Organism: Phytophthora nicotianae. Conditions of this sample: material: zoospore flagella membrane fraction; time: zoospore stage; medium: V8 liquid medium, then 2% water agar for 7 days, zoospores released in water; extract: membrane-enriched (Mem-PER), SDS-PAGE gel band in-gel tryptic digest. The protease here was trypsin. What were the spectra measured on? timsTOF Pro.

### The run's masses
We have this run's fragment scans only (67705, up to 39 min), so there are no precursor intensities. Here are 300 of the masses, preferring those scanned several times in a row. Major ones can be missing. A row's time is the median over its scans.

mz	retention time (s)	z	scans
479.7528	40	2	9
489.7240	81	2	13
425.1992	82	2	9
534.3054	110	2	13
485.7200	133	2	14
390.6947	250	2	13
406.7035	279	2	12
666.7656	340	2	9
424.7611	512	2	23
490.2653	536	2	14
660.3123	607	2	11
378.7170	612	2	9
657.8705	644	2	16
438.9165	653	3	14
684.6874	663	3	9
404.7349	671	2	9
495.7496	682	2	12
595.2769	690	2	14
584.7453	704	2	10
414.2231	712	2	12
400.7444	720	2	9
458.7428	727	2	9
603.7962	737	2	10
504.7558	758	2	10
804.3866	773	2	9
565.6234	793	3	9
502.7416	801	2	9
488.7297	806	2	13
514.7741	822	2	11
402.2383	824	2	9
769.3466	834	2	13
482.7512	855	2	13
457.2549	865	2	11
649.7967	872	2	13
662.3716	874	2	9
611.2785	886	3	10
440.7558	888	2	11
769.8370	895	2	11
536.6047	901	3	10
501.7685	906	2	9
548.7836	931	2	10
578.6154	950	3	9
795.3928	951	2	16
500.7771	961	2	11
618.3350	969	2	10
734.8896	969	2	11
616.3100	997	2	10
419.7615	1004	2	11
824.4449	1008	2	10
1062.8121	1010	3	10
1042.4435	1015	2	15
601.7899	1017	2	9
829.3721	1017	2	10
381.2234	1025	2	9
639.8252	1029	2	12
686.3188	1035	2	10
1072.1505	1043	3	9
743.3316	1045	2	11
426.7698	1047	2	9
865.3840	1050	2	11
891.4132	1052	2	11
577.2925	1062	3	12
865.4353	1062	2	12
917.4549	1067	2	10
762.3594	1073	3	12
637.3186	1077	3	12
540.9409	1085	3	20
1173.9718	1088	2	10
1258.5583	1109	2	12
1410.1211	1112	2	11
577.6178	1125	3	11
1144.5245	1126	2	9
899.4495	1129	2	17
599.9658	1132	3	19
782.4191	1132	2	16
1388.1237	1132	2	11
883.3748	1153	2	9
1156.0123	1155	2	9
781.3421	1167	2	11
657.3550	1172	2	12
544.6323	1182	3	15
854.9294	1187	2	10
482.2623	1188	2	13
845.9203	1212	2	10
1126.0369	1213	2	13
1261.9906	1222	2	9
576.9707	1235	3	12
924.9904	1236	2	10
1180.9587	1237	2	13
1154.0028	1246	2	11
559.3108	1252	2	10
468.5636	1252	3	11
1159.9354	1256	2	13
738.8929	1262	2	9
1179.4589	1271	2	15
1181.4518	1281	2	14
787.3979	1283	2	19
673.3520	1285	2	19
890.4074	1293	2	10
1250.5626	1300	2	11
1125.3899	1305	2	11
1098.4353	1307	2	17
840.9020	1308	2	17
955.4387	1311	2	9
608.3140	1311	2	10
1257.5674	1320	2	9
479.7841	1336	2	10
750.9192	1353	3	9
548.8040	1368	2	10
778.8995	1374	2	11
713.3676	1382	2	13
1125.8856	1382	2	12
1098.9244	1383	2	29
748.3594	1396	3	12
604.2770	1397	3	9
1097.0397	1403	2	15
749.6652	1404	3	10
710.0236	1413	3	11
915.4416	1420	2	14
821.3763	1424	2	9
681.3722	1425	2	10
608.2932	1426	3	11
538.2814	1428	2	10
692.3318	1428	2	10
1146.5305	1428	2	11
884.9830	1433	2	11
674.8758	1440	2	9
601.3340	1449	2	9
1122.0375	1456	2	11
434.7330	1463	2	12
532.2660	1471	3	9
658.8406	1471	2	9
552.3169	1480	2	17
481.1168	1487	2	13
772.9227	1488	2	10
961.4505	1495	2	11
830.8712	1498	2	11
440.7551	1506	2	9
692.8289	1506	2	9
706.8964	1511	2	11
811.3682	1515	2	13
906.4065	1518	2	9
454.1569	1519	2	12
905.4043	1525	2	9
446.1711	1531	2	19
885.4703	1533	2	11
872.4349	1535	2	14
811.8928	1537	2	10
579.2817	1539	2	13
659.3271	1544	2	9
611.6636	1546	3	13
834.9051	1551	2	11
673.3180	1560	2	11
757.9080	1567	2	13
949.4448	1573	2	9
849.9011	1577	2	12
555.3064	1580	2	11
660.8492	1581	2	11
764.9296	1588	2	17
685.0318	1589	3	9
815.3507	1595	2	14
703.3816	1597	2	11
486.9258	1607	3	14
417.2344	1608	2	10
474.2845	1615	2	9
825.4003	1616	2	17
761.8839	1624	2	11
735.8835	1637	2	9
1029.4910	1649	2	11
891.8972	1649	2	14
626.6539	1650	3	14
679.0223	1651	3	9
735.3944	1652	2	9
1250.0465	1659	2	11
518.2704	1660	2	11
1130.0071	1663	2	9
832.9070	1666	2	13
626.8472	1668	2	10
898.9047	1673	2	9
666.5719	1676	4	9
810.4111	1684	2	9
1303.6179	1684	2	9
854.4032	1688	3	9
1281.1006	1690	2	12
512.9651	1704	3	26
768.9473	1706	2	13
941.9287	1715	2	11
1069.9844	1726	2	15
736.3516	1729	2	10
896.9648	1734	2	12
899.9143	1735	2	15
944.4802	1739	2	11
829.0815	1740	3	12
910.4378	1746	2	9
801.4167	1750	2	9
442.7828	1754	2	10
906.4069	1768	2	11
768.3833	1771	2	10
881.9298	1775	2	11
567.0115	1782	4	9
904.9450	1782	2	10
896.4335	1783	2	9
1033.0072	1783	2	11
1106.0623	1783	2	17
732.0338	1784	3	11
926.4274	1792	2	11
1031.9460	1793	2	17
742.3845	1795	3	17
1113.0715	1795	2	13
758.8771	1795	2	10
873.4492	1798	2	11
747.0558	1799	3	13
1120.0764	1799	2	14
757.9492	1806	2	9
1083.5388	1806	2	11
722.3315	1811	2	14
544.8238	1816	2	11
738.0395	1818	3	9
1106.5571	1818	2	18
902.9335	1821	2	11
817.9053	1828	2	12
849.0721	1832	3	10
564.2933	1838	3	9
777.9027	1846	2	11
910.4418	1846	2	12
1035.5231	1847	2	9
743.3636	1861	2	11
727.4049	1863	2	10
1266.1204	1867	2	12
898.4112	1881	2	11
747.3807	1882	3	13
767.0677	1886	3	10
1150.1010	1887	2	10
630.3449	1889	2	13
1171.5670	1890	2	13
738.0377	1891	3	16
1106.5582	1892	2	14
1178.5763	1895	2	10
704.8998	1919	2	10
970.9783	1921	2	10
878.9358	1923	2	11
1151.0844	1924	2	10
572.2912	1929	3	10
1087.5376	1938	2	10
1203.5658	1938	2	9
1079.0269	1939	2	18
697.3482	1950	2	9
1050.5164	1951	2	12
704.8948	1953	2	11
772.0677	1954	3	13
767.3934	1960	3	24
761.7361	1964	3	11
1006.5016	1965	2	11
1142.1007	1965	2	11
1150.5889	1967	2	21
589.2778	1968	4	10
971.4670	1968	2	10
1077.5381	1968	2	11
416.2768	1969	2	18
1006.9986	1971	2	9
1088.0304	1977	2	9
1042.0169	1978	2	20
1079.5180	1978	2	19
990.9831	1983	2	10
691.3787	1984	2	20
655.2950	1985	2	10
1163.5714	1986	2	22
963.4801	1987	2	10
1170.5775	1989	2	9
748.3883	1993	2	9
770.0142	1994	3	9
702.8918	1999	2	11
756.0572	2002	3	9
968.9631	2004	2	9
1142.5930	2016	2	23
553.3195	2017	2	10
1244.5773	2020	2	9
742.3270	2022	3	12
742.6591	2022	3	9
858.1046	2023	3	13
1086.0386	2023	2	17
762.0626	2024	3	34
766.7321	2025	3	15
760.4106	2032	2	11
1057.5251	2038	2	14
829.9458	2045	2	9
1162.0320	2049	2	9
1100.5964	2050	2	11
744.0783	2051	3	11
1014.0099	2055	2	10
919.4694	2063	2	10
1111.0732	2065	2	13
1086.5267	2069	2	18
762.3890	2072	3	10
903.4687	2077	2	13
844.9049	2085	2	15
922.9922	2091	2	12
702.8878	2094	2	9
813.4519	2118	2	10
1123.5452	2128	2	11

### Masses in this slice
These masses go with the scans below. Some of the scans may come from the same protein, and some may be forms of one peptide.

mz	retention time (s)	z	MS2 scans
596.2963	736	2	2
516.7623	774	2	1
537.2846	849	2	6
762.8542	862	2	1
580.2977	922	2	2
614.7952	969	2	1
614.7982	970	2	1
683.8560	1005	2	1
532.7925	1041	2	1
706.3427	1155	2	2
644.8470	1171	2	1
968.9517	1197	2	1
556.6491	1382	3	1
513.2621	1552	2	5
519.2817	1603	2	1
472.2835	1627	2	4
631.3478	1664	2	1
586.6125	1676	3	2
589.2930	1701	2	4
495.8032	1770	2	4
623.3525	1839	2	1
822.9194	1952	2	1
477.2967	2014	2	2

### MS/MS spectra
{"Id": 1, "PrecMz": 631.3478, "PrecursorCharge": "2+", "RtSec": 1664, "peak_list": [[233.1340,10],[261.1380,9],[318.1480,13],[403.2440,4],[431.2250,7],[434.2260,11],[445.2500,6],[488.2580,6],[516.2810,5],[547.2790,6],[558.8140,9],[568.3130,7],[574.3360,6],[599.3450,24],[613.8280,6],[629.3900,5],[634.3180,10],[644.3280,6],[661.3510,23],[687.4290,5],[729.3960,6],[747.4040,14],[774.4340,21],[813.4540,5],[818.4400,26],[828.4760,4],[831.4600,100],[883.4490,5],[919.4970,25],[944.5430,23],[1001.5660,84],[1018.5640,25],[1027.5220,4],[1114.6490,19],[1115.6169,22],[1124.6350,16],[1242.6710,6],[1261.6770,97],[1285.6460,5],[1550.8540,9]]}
Candidate: M(ox)LGLGLQVDATK (99%)
From: Enoyl-CoA delta isomerase 1, mitochondrial (L917_18702, W2K6M4)
What each peak is: 233.13 a2, 318.15 b3, 431.23 b4, 434.23 y4, 488.26 b5, 599.35 parent-CH4SO^2+, 644.33 y6-NH3, 661.35 y6, 729.40 b7, 774.43 y7, 813.45 y8-H2O, 828.48 b8, 831.46 y8, 944.54 y9, 1001.57 y10, 1114.65 y11, 1261.68 parent

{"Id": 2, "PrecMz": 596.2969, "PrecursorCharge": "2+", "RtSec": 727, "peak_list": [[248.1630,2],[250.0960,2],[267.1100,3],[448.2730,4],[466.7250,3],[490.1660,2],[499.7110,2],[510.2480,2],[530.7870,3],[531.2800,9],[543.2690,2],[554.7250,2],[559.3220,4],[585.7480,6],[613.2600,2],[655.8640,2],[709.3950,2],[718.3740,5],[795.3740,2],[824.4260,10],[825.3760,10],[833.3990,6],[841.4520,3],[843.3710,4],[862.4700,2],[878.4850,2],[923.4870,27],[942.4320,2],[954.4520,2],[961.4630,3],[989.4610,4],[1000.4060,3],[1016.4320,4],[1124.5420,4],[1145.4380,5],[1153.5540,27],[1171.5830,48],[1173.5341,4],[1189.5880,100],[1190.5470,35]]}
Candidate: EHVDFNTVTK as its M+2 isotope (85%)
From: Mitochondrial Carrier (MC) Family (AM587_10014640, A0A0W8DGD2)
What each peak is: 248.16 y2, 267.11 b2, 448.27 y4, 530.79 y9^2+, 709.40 y6, 824.43 y7, 843.37 b7, 923.49 y8, 942.43 b8, 1189.59 parent

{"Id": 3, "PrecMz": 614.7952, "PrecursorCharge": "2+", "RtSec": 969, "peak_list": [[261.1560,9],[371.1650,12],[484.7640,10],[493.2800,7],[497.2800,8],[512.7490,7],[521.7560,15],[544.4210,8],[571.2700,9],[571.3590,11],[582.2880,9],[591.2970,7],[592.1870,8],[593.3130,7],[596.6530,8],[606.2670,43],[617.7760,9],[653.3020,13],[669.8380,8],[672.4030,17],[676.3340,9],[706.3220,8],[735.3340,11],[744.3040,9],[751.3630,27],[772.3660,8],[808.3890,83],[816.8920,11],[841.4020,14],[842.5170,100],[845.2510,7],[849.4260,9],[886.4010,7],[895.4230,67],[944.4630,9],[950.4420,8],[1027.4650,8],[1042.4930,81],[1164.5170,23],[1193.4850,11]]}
Candidate: SVFSGPEYTNK (99%)
From: Mitochondrial Carrier (MC) Family (AM587_10014640, A0A0W8DGD2)
What each peak is: 261.16 y2, 512.75 y9-H2O^2+, 521.76 y9^2+, 571.27 y10^2+, 751.36 y6, 808.39 y7, 895.42 y8, 950.44 b9-H2O, 1042.49 y9

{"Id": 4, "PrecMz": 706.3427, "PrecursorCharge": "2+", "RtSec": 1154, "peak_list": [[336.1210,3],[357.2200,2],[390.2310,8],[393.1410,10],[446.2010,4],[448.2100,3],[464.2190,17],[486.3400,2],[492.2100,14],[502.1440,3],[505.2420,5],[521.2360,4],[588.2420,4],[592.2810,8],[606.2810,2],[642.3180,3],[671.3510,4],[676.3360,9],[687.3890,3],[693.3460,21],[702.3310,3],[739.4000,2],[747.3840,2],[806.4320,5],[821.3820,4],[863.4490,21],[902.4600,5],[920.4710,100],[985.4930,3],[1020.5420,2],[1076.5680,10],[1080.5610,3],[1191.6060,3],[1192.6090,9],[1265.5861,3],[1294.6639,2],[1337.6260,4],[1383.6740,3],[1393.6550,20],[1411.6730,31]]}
Candidate: GYDGVGGLTSDGVSK (99%)
From: Mitochondrial Carrier (MC) Family (AM587_10014640, A0A0W8DGD2)
What each peak is: 336.12 b3, 390.23 y4, 393.14 b4, 464.22 a5, 492.21 b5, 588.24 b7-H2O, 693.35 y7, 806.43 y8, 863.45 y9, 902.46 y10-H2O, 920.47 y10, 1076.57 y12, 1191.61 y13, 1265.59 b14, 1337.63 y14-NH3, 1411.67 parent

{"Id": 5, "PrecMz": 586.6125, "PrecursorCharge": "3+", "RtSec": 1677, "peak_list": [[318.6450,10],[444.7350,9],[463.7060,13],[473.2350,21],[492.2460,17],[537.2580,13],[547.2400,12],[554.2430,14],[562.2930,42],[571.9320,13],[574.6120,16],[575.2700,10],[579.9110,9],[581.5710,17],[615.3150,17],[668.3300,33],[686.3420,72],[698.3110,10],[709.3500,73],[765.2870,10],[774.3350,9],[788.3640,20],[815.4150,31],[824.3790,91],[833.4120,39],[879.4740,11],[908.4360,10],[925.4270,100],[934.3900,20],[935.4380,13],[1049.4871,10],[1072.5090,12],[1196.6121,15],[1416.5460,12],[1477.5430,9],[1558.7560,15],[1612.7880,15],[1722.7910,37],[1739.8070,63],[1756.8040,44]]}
Candidate: EKDLEAFTDFAQTDK (90%)
From: Enoyl-CoA delta isomerase 1, mitochondrial (L917_18702, W2K6M4)
What each peak is: 473.24 y4-H2O, 562.29 y5, 615.32 b5, 668.33 b6-H2O, 686.34 b6, 709.35 y6, 815.42 b7-H2O, 824.38 y7, 833.41 b7, 925.43 y8, 1049.49 b9, 1072.51 y9

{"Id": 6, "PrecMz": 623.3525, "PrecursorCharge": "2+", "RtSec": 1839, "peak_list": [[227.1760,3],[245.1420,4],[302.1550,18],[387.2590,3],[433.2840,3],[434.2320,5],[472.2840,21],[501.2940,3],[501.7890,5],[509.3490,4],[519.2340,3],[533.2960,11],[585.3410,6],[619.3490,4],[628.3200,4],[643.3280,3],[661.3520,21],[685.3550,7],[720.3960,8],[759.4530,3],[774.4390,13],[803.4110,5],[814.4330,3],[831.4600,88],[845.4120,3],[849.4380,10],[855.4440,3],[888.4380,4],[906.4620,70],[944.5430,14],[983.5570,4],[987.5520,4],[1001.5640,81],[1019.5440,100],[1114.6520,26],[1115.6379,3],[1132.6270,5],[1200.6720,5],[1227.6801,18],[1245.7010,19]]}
Relative to scan 1, the neutral mass is about 15.99 Da lighter. The peaks in common include that scan's y4, y6, y7, y8, y9, y10 and y11. Moved by the same mass: scan 1's b3 to 302.16.
Candidate: MLGLGLQVDATK (99%)
From: Enoyl-CoA delta isomerase 1, mitochondrial (L917_18702, W2K6M4)
What each peak is: 302.16 b3, 434.23 y4, 501.29 y10^2+, 533.30 y5, 585.34 b6, 661.35 y6, 774.44 y7, 814.43 y8-NH3, 831.46 y8, 944.54 y9, 983.56 y10-H2O, 1001.56 y10, 1114.65 y11, 1245.70 parent

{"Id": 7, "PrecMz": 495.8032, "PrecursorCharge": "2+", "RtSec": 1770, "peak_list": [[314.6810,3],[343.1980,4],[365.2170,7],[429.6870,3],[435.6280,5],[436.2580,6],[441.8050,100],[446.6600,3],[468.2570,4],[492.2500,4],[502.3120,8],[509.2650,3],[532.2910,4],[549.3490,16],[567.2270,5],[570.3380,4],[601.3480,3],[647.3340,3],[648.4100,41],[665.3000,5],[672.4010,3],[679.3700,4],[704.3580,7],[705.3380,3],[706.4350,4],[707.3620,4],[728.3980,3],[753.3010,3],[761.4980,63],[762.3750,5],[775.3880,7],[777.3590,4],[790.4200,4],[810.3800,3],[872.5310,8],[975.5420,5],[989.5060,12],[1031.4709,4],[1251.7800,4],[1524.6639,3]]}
Candidate: TQLVLAAFK (99%)
From: Calcyphosin protein (AM587_10011389, A0A0W8CY45)
What each peak is: 343.20 b3, 365.22 y3, 436.26 y4, 549.35 y5, 648.41 y6, 761.50 y7, 872.53 y8-NH3

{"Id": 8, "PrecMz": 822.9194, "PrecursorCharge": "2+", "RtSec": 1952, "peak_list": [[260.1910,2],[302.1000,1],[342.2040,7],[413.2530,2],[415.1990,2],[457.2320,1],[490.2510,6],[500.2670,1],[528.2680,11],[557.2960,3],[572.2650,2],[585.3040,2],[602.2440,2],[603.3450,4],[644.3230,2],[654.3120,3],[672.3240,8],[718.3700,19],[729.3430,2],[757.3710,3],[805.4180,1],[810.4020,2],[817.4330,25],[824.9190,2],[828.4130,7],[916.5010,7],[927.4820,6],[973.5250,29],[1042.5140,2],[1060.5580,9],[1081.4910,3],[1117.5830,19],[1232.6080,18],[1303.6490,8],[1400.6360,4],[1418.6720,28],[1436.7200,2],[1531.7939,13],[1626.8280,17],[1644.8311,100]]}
Candidate: ILDADGSGVVDLDDIK (99%)
From: Calcyphosin protein (AM587_10011389, A0A0W8CY45)
What each peak is: 302.10 int DAD, 342.20 b3, 457.23 int LDDI, 490.25 y4, 528.27 b5, 603.35 y5, 654.31 b7-H2O, 672.32 b7, 718.37 y6, 729.34 b8, 757.37 y15-H2O^2+, 810.40 b9-H2O, 817.43 y7, 828.41 b9, 916.50 y8, 927.48 b10, 973.53 y9, 1042.51 b11, 1060.56 y10, 1117.58 y11, 1232.61 y12, 1303.65 y13, 1418.67 y14, 1644.83 parent

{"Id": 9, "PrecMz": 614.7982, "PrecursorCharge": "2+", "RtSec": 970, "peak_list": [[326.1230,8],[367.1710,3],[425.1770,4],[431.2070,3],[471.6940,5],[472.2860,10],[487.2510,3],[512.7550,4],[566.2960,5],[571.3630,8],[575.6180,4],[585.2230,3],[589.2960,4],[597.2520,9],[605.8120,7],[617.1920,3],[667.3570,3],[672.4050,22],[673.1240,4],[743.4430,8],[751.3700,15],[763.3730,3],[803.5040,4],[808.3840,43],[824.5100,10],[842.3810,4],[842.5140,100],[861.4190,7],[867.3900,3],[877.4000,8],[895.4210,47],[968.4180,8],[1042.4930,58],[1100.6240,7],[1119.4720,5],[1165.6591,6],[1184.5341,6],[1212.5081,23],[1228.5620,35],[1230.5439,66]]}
Same precursor as scan 3 and at about the same time. Recurring here: that scan's y6, y7, y8 and y9.
Candidate: SVFSGPEYTNK (99%)
From: Mitochondrial Carrier (MC) Family (AM587_10014640, A0A0W8DGD2)
What each peak is: 751.37 y6, 808.38 y7, 867.39 b8, 877.40 y8-H2O, 895.42 y8, 968.42 b9, 1042.49 y9

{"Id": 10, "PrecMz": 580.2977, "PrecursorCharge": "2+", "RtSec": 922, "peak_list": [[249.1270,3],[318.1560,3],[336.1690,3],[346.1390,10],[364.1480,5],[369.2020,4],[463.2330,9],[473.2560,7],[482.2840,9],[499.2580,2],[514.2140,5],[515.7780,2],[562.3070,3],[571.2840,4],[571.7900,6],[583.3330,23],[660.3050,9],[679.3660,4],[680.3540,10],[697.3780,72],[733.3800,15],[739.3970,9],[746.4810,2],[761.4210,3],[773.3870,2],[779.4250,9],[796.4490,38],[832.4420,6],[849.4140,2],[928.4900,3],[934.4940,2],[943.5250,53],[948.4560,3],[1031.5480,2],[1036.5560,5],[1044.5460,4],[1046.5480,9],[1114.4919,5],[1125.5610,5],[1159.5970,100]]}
Candidate: DTFVNTIGHR (99%)
From: Enoyl-CoA delta isomerase 1, mitochondrial (L917_18702, W2K6M4)
What each peak is: 346.14 b3-H2O, 364.15 b3, 369.20 y3, 482.28 y4, 571.28 parent-H2O^2+, 571.79 parent-NH3^2+, 583.33 y5, 660.31 b6-H2O, 679.37 y6-H2O, 680.35 y6-NH3, 697.38 y6, 773.39 b7-H2O, 779.43 y7-NH3, 796.45 y7, 943.53 y8, 1044.55 y9, 1159.60 parent

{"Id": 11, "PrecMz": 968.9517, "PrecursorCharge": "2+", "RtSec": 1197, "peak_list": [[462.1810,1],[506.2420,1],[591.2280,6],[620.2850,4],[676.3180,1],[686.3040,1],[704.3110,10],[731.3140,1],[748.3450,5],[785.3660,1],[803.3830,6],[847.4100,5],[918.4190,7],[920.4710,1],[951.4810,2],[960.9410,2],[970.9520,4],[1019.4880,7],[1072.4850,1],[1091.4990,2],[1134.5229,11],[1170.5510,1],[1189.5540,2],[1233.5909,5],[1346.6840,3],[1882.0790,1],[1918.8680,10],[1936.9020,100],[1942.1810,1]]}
Candidate: TSSDAEIVDTAVQNC(cam)QAK (99%)
From: Calcyphosin protein (AM587_10011389, A0A0W8CY45)
What each peak is: 462.18 b5, 506.24 y4, 591.23 b6, 620.29 y5, 676.32 a7, 686.30 b7-H2O, 704.31 b7, 731.31 y6-NH3, 748.35 y6, 785.37 b8-H2O, 803.38 b8, 847.41 y7, 918.42 b9, 1019.49 y9, 1072.49 b11-H2O, 1134.52 y10, 1189.55 b12, 1233.59 y11, 1346.68 y12, 1936.90 parent

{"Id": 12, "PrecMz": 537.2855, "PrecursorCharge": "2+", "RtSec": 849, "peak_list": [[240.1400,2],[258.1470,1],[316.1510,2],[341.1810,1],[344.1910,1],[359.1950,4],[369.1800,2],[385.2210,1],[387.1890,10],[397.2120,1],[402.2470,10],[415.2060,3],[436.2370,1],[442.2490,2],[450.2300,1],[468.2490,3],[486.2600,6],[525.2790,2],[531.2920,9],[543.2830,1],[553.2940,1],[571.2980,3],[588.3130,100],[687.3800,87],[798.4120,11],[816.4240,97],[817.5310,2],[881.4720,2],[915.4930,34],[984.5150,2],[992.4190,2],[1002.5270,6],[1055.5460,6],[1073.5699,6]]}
Candidate: ASVEVGEGGLR (99%)
From: Mitochondrial Carrier (MC) Family (AM587_10010951, W2IVK9)
What each peak is: 258.15 b3, 316.15 int SVE, 344.19 y7^2+, 359.20 a4, 369.18 b4-H2O, 385.22 y4-NH3, 387.19 b4, 402.25 y4, 468.25 b5-H2O, 486.26 b5, 531.29 y5, 543.28 b6, 588.31 y6, 687.38 y7, 798.41 y8-H2O, 816.42 y8, 915.49 y9, 984.52 y10-H2O, 1002.53 y10, 1073.57 parent

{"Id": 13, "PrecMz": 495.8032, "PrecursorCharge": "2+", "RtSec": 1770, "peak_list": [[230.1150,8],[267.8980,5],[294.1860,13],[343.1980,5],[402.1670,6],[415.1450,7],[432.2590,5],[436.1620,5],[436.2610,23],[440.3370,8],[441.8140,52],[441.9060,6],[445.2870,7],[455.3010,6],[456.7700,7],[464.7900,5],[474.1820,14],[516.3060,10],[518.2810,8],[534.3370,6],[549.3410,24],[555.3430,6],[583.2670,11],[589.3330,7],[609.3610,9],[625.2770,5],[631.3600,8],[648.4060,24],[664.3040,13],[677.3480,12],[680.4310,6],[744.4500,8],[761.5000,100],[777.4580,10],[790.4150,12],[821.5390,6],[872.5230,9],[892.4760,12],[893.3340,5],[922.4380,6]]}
Same precursor as scan 7 and at about the same time. The peaks in common include scan 7's b3, y4, y5, y6 and y7.
Candidate: TQLVLAAFK (99%)
From: Calcyphosin protein (AM587_10011389, A0A0W8CY45)
What each peak is: 230.12 b2, 294.19 y2, 343.20 b3, 436.26 y4, 445.29 y8^2+, 549.34 y5, 555.34 b5, 609.36 b6-NH3, 648.41 y6, 761.50 y7, 872.52 y8-NH3

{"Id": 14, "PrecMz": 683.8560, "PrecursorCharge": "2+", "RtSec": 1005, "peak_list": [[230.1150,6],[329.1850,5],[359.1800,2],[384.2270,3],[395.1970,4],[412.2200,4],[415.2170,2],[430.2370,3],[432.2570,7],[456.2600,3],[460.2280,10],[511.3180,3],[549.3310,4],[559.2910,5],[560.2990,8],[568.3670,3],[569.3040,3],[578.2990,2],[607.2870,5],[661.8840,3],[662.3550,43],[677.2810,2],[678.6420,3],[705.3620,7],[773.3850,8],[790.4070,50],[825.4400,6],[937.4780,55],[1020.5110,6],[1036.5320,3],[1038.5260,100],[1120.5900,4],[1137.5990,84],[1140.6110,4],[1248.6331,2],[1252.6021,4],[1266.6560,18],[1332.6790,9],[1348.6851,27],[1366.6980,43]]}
Candidate: TQVTFQTESAVR (99%)
From: Calcyphosin protein (AM587_10011389, A0A0W8CY45)
What each peak is: 230.12 b2, 329.19 b3, 412.22 b4-H2O, 430.24 b4, 432.26 y4, 559.29 b5-H2O, 560.30 y10-H2O^2+, 569.30 y10^2+, 662.36 y6, 705.36 b6, 773.39 y7-NH3, 790.41 y7, 937.48 y8, 1020.51 y9-H2O, 1038.53 y9, 1120.59 y10-NH3, 1137.60 y10, 1248.63 y11-NH3, 1366.70 parent

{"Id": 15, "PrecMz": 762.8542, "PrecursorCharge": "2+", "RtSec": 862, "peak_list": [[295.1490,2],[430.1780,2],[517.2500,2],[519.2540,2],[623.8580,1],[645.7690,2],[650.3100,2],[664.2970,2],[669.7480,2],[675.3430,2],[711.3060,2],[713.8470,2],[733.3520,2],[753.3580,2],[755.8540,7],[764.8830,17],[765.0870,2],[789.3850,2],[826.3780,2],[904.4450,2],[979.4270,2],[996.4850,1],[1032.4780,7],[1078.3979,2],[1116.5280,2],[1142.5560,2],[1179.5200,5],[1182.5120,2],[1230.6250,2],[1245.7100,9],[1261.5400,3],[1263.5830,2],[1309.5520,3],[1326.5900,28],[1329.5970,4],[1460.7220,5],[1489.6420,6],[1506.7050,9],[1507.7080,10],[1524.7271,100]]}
Candidate: VVFM(ox)QDNENSVAR (90%)
From: Mitochondrial Carrier (MC) Family (AM587_10014640, A0A0W8DGD2)
What each peak is: 675.34 y6, 789.39 y7, 979.43 b8, 1032.48 y9, 1179.52 y10, 1261.54 b11-H2O, 1309.55 y11-NH3, 1326.59 y11, 1524.73 parent

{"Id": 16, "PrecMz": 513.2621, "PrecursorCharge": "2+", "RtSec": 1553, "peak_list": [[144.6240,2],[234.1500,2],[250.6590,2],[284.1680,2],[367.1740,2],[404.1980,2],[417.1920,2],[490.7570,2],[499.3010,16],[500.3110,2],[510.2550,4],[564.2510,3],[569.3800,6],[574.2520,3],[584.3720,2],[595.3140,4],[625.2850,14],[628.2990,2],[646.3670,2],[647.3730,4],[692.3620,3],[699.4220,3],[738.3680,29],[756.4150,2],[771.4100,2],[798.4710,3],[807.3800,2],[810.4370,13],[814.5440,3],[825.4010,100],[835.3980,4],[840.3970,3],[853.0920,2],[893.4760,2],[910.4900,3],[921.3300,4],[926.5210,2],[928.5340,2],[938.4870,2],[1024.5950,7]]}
Candidate: SLSLDEFSK (99%)
From: Calcyphosin protein (AM587_10011389, A0A0W8CY45)
What each peak is: 404.20 y7-H2O^2+, 510.26 y4, 625.29 y5, 738.37 y6, 825.40 y7, 938.49 y8

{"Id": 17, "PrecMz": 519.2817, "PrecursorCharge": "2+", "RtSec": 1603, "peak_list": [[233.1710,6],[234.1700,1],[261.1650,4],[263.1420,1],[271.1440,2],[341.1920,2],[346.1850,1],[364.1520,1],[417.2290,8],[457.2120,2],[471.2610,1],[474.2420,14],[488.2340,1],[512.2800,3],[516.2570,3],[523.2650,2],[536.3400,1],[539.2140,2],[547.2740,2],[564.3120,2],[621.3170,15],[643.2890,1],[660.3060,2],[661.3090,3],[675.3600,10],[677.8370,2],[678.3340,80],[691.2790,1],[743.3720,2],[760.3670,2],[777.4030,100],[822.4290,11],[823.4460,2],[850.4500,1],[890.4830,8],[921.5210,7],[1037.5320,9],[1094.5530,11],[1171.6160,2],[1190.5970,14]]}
Candidate: FIVGFGAGNR (99%)
From: Dynein light chain LC6 (AM588_10010106, A0A0W8DN39)
What each peak is: 346.19 y3, 457.21 y5-NH3, 474.24 y5, 564.31 b5, 621.32 y6, 661.31 y7-NH3, 678.33 y7, 760.37 y8-NH3, 777.40 y8, 890.48 y9

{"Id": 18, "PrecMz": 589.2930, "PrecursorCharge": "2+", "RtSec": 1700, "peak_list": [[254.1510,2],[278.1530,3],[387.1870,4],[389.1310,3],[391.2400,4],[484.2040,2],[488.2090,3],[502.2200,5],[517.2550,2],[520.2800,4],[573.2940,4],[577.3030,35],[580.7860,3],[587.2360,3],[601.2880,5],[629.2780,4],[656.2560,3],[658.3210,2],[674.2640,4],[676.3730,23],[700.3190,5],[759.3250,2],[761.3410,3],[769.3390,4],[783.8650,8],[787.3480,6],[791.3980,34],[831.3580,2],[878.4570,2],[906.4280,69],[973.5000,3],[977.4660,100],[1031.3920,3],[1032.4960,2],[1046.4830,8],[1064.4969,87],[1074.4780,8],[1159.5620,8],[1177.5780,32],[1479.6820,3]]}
Candidate: LSADDVGELMK (99%)
From: Mitochondrial Carrier (MC) Family (AM587_10010951, W2IVK9)
What each peak is: 254.15 b3-H2O, 278.15 y2, 387.19 b4, 389.13 int SADD, 391.24 y3, 484.20 b5-H2O, 502.22 b5, 520.28 y4, 573.29 a6, 577.30 y5, 580.79 parent-NH3^2+, 601.29 b6, 676.37 y6, 769.34 b8-H2O, 787.35 b8, 791.40 y7, 906.43 y8, 977.47 y9, 1046.48 y10-H2O, 1064.50 y10, 1177.58 parent

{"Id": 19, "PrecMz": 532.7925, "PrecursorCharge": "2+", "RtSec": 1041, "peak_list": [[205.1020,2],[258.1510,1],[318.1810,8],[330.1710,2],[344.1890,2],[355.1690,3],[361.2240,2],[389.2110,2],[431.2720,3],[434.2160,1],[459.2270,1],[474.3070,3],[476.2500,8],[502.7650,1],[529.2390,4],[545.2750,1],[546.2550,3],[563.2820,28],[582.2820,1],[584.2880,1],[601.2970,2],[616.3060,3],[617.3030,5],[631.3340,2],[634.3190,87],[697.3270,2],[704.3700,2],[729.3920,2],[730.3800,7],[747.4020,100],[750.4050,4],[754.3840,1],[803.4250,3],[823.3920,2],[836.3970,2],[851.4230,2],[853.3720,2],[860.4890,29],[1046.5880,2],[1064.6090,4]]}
Candidate: GFILASSNQK (99%)
From: Enoyl-CoA delta isomerase 1, mitochondrial (L917_18702, W2K6M4)
What each peak is: 205.10 b2, 258.15 y2-NH3, 318.18 b3, 389.21 y3, 431.27 b4, 459.23 y4-NH3, 476.25 y4, 545.28 y5-H2O, 546.26 y5-NH3, 563.28 y5, 616.31 y6-H2O, 634.32 y6, 729.39 y7-H2O, 730.38 y7-NH3, 747.40 y7, 860.49 y8

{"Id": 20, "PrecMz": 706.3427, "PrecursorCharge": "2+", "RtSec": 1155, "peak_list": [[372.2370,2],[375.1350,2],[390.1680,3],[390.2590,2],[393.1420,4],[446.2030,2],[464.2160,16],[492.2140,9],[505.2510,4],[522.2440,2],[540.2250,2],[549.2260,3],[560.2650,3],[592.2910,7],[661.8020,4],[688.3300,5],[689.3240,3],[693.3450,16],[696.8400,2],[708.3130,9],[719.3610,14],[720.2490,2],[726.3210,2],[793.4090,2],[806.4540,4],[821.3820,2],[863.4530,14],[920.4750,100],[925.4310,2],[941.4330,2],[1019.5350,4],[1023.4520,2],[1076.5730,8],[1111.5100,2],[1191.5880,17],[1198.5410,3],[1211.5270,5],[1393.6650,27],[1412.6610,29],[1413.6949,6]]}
The same precursor as scan 4 and at about the same time. Recurring here: that scan's b4, b5, y7, y9, y10, y12 and y13.
Candidate: GYDGVGGLTSDGVSK (99%)
From: Mitochondrial Carrier (MC) Family (AM587_10014640, A0A0W8DGD2)
What each peak is: 375.14 b4-H2O, 393.14 b4, 464.22 a5, 492.21 b5, 549.23 b6, 592.29 y6, 693.35 y7, 863.45 y9, 920.48 y10, 1019.54 y11, 1076.57 y12, 1191.59 y13

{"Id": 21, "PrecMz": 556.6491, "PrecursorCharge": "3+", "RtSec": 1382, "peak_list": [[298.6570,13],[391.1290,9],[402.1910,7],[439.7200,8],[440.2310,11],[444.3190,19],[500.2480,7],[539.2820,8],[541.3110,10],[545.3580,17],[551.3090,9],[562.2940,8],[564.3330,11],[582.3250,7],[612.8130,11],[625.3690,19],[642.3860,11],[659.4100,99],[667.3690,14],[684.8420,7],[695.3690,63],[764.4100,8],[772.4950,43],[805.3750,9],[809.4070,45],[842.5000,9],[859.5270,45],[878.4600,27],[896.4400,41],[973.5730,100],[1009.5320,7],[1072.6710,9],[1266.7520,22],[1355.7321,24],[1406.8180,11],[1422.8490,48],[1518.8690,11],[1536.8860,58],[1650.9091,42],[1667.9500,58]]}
Candidate: MNRPPVNSLNTALIK (99%)
From: Enoyl-CoA delta isomerase 1, mitochondrial (L917_18702, W2K6M4)
What each peak is: 298.66 b5^2+, 402.19 b3, 439.72 b8-H2O^2+, 444.32 y4, 545.36 y5, 562.29 b10^2+, 612.81 b11^2+, 625.37 y12-NH3^2+, 642.39 y6-NH3, 659.41 y6, 667.37 a6, 695.37 b6, 772.50 y7, 809.41 b7, 842.50 y8-NH3, 859.53 y8, 896.44 b8, 973.57 y9, 1009.53 b9, 1266.75 y12, 1422.85 y13, 1518.87 y14-H2O, 1536.89 y14

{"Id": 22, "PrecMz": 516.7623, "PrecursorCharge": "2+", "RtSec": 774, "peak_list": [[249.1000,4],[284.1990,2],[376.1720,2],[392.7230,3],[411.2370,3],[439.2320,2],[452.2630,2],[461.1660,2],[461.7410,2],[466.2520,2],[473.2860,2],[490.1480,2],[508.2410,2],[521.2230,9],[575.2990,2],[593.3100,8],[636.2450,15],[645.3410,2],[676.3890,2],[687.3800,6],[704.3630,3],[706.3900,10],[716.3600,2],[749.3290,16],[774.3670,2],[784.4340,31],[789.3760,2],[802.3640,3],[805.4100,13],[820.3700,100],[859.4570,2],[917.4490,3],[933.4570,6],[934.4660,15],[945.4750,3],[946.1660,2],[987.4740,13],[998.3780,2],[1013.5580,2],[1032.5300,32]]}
Candidate: VIAIDSGDDK (90%)
From: alcohol dehydrogenase (L917_00526, W2M0F0)
What each peak is: 284.20 b3, 521.22 y5, 636.25 y6, 749.33 y7, 802.36 y8-H2O, 820.37 y8, 933.46 y9, 1032.53 parent

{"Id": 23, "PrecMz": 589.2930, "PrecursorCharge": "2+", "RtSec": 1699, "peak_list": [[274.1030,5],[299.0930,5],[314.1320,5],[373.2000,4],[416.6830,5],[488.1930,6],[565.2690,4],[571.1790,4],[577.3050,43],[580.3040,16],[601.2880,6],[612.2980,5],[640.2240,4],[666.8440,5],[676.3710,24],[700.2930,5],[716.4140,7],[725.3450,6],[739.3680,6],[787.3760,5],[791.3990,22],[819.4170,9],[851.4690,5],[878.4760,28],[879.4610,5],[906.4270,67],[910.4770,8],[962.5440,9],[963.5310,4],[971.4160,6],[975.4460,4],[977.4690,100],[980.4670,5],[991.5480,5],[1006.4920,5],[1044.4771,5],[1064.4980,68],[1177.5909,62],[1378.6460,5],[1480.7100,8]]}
Same precursor as scan 18 and at about the same time. Recurring here: scan 18's b6, y5, y6, y7, y8, y9 and y10.
Candidate: LSADDVGELMK (99%)
From: Mitochondrial Carrier (MC) Family (AM587_10010951, W2IVK9)
What each peak is: 274.10 int SAD, 577.31 y5, 601.29 b6, 676.37 y6, 791.40 y7, 906.43 y8, 977.47 y9, 1064.50 y10

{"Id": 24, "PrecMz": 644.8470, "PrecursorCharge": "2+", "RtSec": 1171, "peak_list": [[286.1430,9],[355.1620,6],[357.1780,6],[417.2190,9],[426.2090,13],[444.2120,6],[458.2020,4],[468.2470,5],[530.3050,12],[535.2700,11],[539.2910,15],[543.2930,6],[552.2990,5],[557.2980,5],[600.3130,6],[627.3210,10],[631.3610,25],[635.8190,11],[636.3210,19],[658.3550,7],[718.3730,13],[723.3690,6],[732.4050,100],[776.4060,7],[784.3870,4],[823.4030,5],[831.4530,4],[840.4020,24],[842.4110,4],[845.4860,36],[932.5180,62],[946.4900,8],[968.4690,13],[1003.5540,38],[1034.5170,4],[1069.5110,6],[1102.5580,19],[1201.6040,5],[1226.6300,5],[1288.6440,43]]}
Candidate: ADVASITTINQR (99%)
From: Dynein light chain LC6 (AM588_10010106, A0A0W8DN39)
What each peak is: 286.14 b3, 357.18 b4, 417.22 y3, 444.21 b5, 530.31 y4, 539.29 b6-H2O, 543.29 y10-NH3^2+, 557.30 b6, 600.31 y11-H2O^2+, 631.36 y5, 636.32 parent-NH3^2+, 732.41 y6, 845.49 y7, 932.52 y8, 1003.55 y9
Likely also present: AFTQGFTVM(ox)NR, 2+, precursor 644.31. Ions: 535.27 y4, 840.40 y7, 968.47 y8, 1069.51 y9

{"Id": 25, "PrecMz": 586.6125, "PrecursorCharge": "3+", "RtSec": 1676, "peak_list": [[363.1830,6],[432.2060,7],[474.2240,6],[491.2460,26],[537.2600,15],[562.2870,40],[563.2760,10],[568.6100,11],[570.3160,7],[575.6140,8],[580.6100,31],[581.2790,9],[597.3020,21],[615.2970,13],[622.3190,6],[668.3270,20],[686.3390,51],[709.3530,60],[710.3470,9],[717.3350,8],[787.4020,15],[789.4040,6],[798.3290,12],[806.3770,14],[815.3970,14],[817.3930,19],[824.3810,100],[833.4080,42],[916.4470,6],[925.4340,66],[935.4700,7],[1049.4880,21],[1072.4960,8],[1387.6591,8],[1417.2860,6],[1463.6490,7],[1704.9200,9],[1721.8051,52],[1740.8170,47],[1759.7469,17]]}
Same precursor as scan 5 and at about the same time. The peaks in common include that scan's b6, b7, b9, y5, y6, y7, y8 and y9.
Candidate: EKDLEAFTDFAQTDK (99%)
From: Enoyl-CoA delta isomerase 1, mitochondrial (L917_18702, W2K6M4)
What each peak is: 363.18 y3, 474.22 y4-NH3, 491.25 y4, 562.29 y5, 580.61 parent-H2O^3+, 615.30 b5, 668.33 b6-H2O, 686.34 b6, 709.35 y6, 806.38 b14^2+, 815.40 b7-H2O, 824.38 y7, 833.41 b7, 916.45 b8-H2O, 925.43 y8, 1049.49 b9, 1072.50 y9

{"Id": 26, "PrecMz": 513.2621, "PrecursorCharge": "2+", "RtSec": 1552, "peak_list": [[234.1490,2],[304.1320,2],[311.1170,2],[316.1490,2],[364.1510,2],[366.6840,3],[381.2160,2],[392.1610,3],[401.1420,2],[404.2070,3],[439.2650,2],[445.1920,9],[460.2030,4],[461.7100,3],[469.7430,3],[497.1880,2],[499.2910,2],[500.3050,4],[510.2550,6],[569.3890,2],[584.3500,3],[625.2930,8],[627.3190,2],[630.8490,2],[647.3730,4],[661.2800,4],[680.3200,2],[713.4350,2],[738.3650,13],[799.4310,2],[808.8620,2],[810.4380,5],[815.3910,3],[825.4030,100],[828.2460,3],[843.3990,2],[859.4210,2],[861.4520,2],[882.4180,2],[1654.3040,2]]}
Same precursor as scan 16 and at about the same time. The peaks in common include scan 16's y4, y5, y6 and y7.
Candidate: SLSLDEFSK (99%)
From: Calcyphosin protein (AM587_10011389, A0A0W8CY45)
What each peak is: 234.15 y2, 364.15 int EFS, 381.22 y3, 404.21 y7-H2O^2+, 445.19 int SLDE, 469.74 y8^2+, 510.26 y4, 625.29 y5, 738.37 y6, 825.40 y7

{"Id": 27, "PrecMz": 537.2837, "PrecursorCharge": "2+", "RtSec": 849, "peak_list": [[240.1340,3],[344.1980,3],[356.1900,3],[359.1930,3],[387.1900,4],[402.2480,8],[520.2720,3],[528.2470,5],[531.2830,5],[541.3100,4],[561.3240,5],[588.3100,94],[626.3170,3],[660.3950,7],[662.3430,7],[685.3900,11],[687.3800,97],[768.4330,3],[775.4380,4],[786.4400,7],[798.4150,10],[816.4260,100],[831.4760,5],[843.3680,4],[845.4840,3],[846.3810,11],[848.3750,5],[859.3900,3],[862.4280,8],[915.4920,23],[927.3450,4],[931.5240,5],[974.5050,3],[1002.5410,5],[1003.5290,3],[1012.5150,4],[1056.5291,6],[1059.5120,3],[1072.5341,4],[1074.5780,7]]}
The same precursor as scan 12 and at about the same time. Recurring here: that scan's y4, y5, y6, y7, y7^2+, y8, y9 and y10.
Candidate: ASVEVGEGGLR (99%)
From: Mitochondrial Carrier (MC) Family (AM587_10010951, W2IVK9)
What each peak is: 240.13 b3-H2O, 344.20 y7^2+, 359.19 a4, 387.19 b4, 402.25 y4, 531.28 y5, 588.31 y6, 687.38 y7, 798.42 y8-H2O, 816.43 y8, 915.49 y9, 1002.54 y10

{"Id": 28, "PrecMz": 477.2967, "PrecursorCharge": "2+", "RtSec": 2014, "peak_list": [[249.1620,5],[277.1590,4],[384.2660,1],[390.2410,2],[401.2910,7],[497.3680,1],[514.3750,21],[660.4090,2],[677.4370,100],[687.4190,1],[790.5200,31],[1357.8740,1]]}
Candidate: YLYLLLR (99%)
From: Mitochondrial Carrier (MC) Family (AM587_10010951, W2IVK9)
What each peak is: 249.16 a2, 277.16 b2, 384.27 y3-NH3, 390.24 int LYL, 401.29 y3, 514.38 y4, 660.41 y5-NH3, 677.44 y5, 790.52 y6

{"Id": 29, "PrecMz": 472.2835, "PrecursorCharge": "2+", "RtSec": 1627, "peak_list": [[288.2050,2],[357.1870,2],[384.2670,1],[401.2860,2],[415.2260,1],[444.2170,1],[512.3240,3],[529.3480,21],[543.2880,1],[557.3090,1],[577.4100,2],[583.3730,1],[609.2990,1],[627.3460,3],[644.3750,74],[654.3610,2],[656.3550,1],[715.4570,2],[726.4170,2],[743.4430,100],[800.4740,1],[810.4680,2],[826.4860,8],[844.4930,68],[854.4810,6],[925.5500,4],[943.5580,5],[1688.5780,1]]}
Candidate: VTVDQLLR (99%)
From: Mitochondrial Carrier (MC) Family (AM587_10010951, W2IVK9)
What each peak is: 288.21 y2, 384.27 y3-NH3, 401.29 y3, 415.23 b4, 512.32 y4-NH3, 529.35 y4, 543.29 b5, 627.35 y5-NH3, 644.38 y5, 656.36 b6, 726.42 y6-NH3, 743.44 y6, 826.49 y7-H2O, 844.49 y7, 943.56 parent

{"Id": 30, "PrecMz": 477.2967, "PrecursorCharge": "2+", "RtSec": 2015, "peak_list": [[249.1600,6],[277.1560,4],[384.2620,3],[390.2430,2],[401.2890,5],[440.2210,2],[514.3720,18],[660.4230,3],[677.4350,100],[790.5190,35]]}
The same precursor as scan 28 and at about the same time. The peaks in common include that scan's b2, y3, y4, y5 and y6.
Candidate: YLYLLLR (99%)
From: Mitochondrial Carrier (MC) Family (AM587_10010951, W2IVK9)
What each peak is: 249.16 a2, 277.16 b2, 384.26 y3-NH3, 390.24 int LYL, 401.29 y3, 440.22 b3, 514.37 y4, 677.44 y5, 790.52 y6

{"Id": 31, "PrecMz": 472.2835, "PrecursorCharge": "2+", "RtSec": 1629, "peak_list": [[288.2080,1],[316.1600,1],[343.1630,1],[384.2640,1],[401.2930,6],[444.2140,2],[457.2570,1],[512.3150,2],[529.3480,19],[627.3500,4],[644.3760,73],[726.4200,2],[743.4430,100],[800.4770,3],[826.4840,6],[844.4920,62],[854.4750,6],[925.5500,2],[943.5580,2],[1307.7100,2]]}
The same precursor as scan 29 and at about the same time. Recurring here: scan 29's y2, y3, y4, y5, y6 and y7.
Candidate: VTVDQLLR (99%)
From: Mitochondrial Carrier (MC) Family (AM587_10010951, W2IVK9)
What each peak is: 288.21 y2, 343.16 int VDQ, 384.26 y3-NH3, 401.29 y3, 444.21 int TVDQ, 529.35 y4, 627.35 y5-NH3, 644.38 y5, 726.42 y6-NH3, 743.44 y6, 826.48 y7-H2O, 844.49 y7, 943.56 parent

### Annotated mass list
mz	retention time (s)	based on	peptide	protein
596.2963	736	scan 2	EHVDFNTVTK as its M+2 isotope	Mitochondrial Carrier (MC) Family (A0A0W8DGD2)
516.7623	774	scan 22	VIAIDSGDDK	alcohol dehydrogenase (W2M0F0)
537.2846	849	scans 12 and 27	ASVEVGEGGLR	Mitochondrial Carrier (MC) Family (W2IVK9)
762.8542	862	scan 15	VVFM(ox)QDNENSVAR	Mitochondrial Carrier (MC) Family (A0A0W8DGD2)
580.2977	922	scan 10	DTFVNTIGHR	Enoyl-CoA delta isomerase 1, mitochondrial (W2K6M4)
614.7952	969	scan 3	SVFSGPEYTNK	Mitochondrial Carrier (MC) Family (A0A0W8DGD2)
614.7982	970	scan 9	SVFSGPEYTNK	Mitochondrial Carrier (MC) Family (A0A0W8DGD2)
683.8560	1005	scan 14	TQVTFQTESAVR	Calcyphosin protein (A0A0W8CY45)
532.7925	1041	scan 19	GFILASSNQK	Enoyl-CoA delta isomerase 1, mitochondrial (W2K6M4)
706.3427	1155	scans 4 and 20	GYDGVGGLTSDGVSK	Mitochondrial Carrier (MC) Family (A0A0W8DGD2)
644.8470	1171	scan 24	ADVASITTINQR	Dynein light chain LC6 (A0A0W8DN39)
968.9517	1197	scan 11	TSSDAEIVDTAVQNC(cam)QAK	Calcyphosin protein (A0A0W8CY45)
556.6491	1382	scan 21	MNRPPVNSLNTALIK	Enoyl-CoA delta isomerase 1, mitochondrial (W2K6M4)
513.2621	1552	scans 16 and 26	SLSLDEFSK	Calcyphosin protein (A0A0W8CY45)
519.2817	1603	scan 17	FIVGFGAGNR	Dynein light chain LC6 (A0A0W8DN39)
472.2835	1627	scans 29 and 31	VTVDQLLR	Mitochondrial Carrier (MC) Family (W2IVK9)
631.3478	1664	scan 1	M(ox)LGLGLQVDATK	Enoyl-CoA delta isomerase 1, mitochondrial (W2K6M4)
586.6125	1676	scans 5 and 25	EKDLEAFTDFAQTDK	Enoyl-CoA delta isomerase 1, mitochondrial (W2K6M4)
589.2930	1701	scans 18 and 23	LSADDVGELMK	Mitochondrial Carrier (MC) Family (W2IVK9)
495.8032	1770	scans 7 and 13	TQLVLAAFK	Calcyphosin protein (A0A0W8CY45)
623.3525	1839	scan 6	MLGLGLQVDATK	Enoyl-CoA delta isomerase 1, mitochondrial (W2K6M4)
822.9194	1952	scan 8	ILDADGSGVVDLDDIK	Calcyphosin protein (A0A0W8CY45)
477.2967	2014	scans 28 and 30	YLYLLLR	Mitochondrial Carrier (MC) Family (W2IVK9)

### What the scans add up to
- Scans 1, 5, 6, 10, 19, 21 and 25: 5 peptides of Enoyl-CoA delta isomerase 1, mitochondrial (L917_18702, W2K6M4). These scans cover residues 77-91, 108-117, 205-214, 219-230 and 285-299 of its 314 residues.
- Scans 2, 3, 4, 9, 15 and 20: 4 peptides of Mitochondrial Carrier (MC) Family (AM587_10014640, A0A0W8DGD2). These scans cover residues 251-260 and 291-329 of its 416 residues.
- Scans 7, 8, 11, 13, 14, 16 and 26: 5 peptides of Calcyphosin protein (AM587_10011389, A0A0W8CY45). These scans cover residues 78-89, 95-112, 290-298 and 345-369 of its 537 residues.
- Scans 12, 18, 23, 27, 28, 29, 30 and 31: 4 peptides of Mitochondrial Carrier (MC) Family (AM587_10010951, W2IVK9). These scans cover residues 25-32, 62-72, 153-159 and 187-197 of its 499 residues.
- Scans 17 and 24: 2 peptides of Dynein light chain LC6 (AM588_10010106, A0A0W8DN39). These scans cover residues 137-146 and 151-162 of its 484 residues.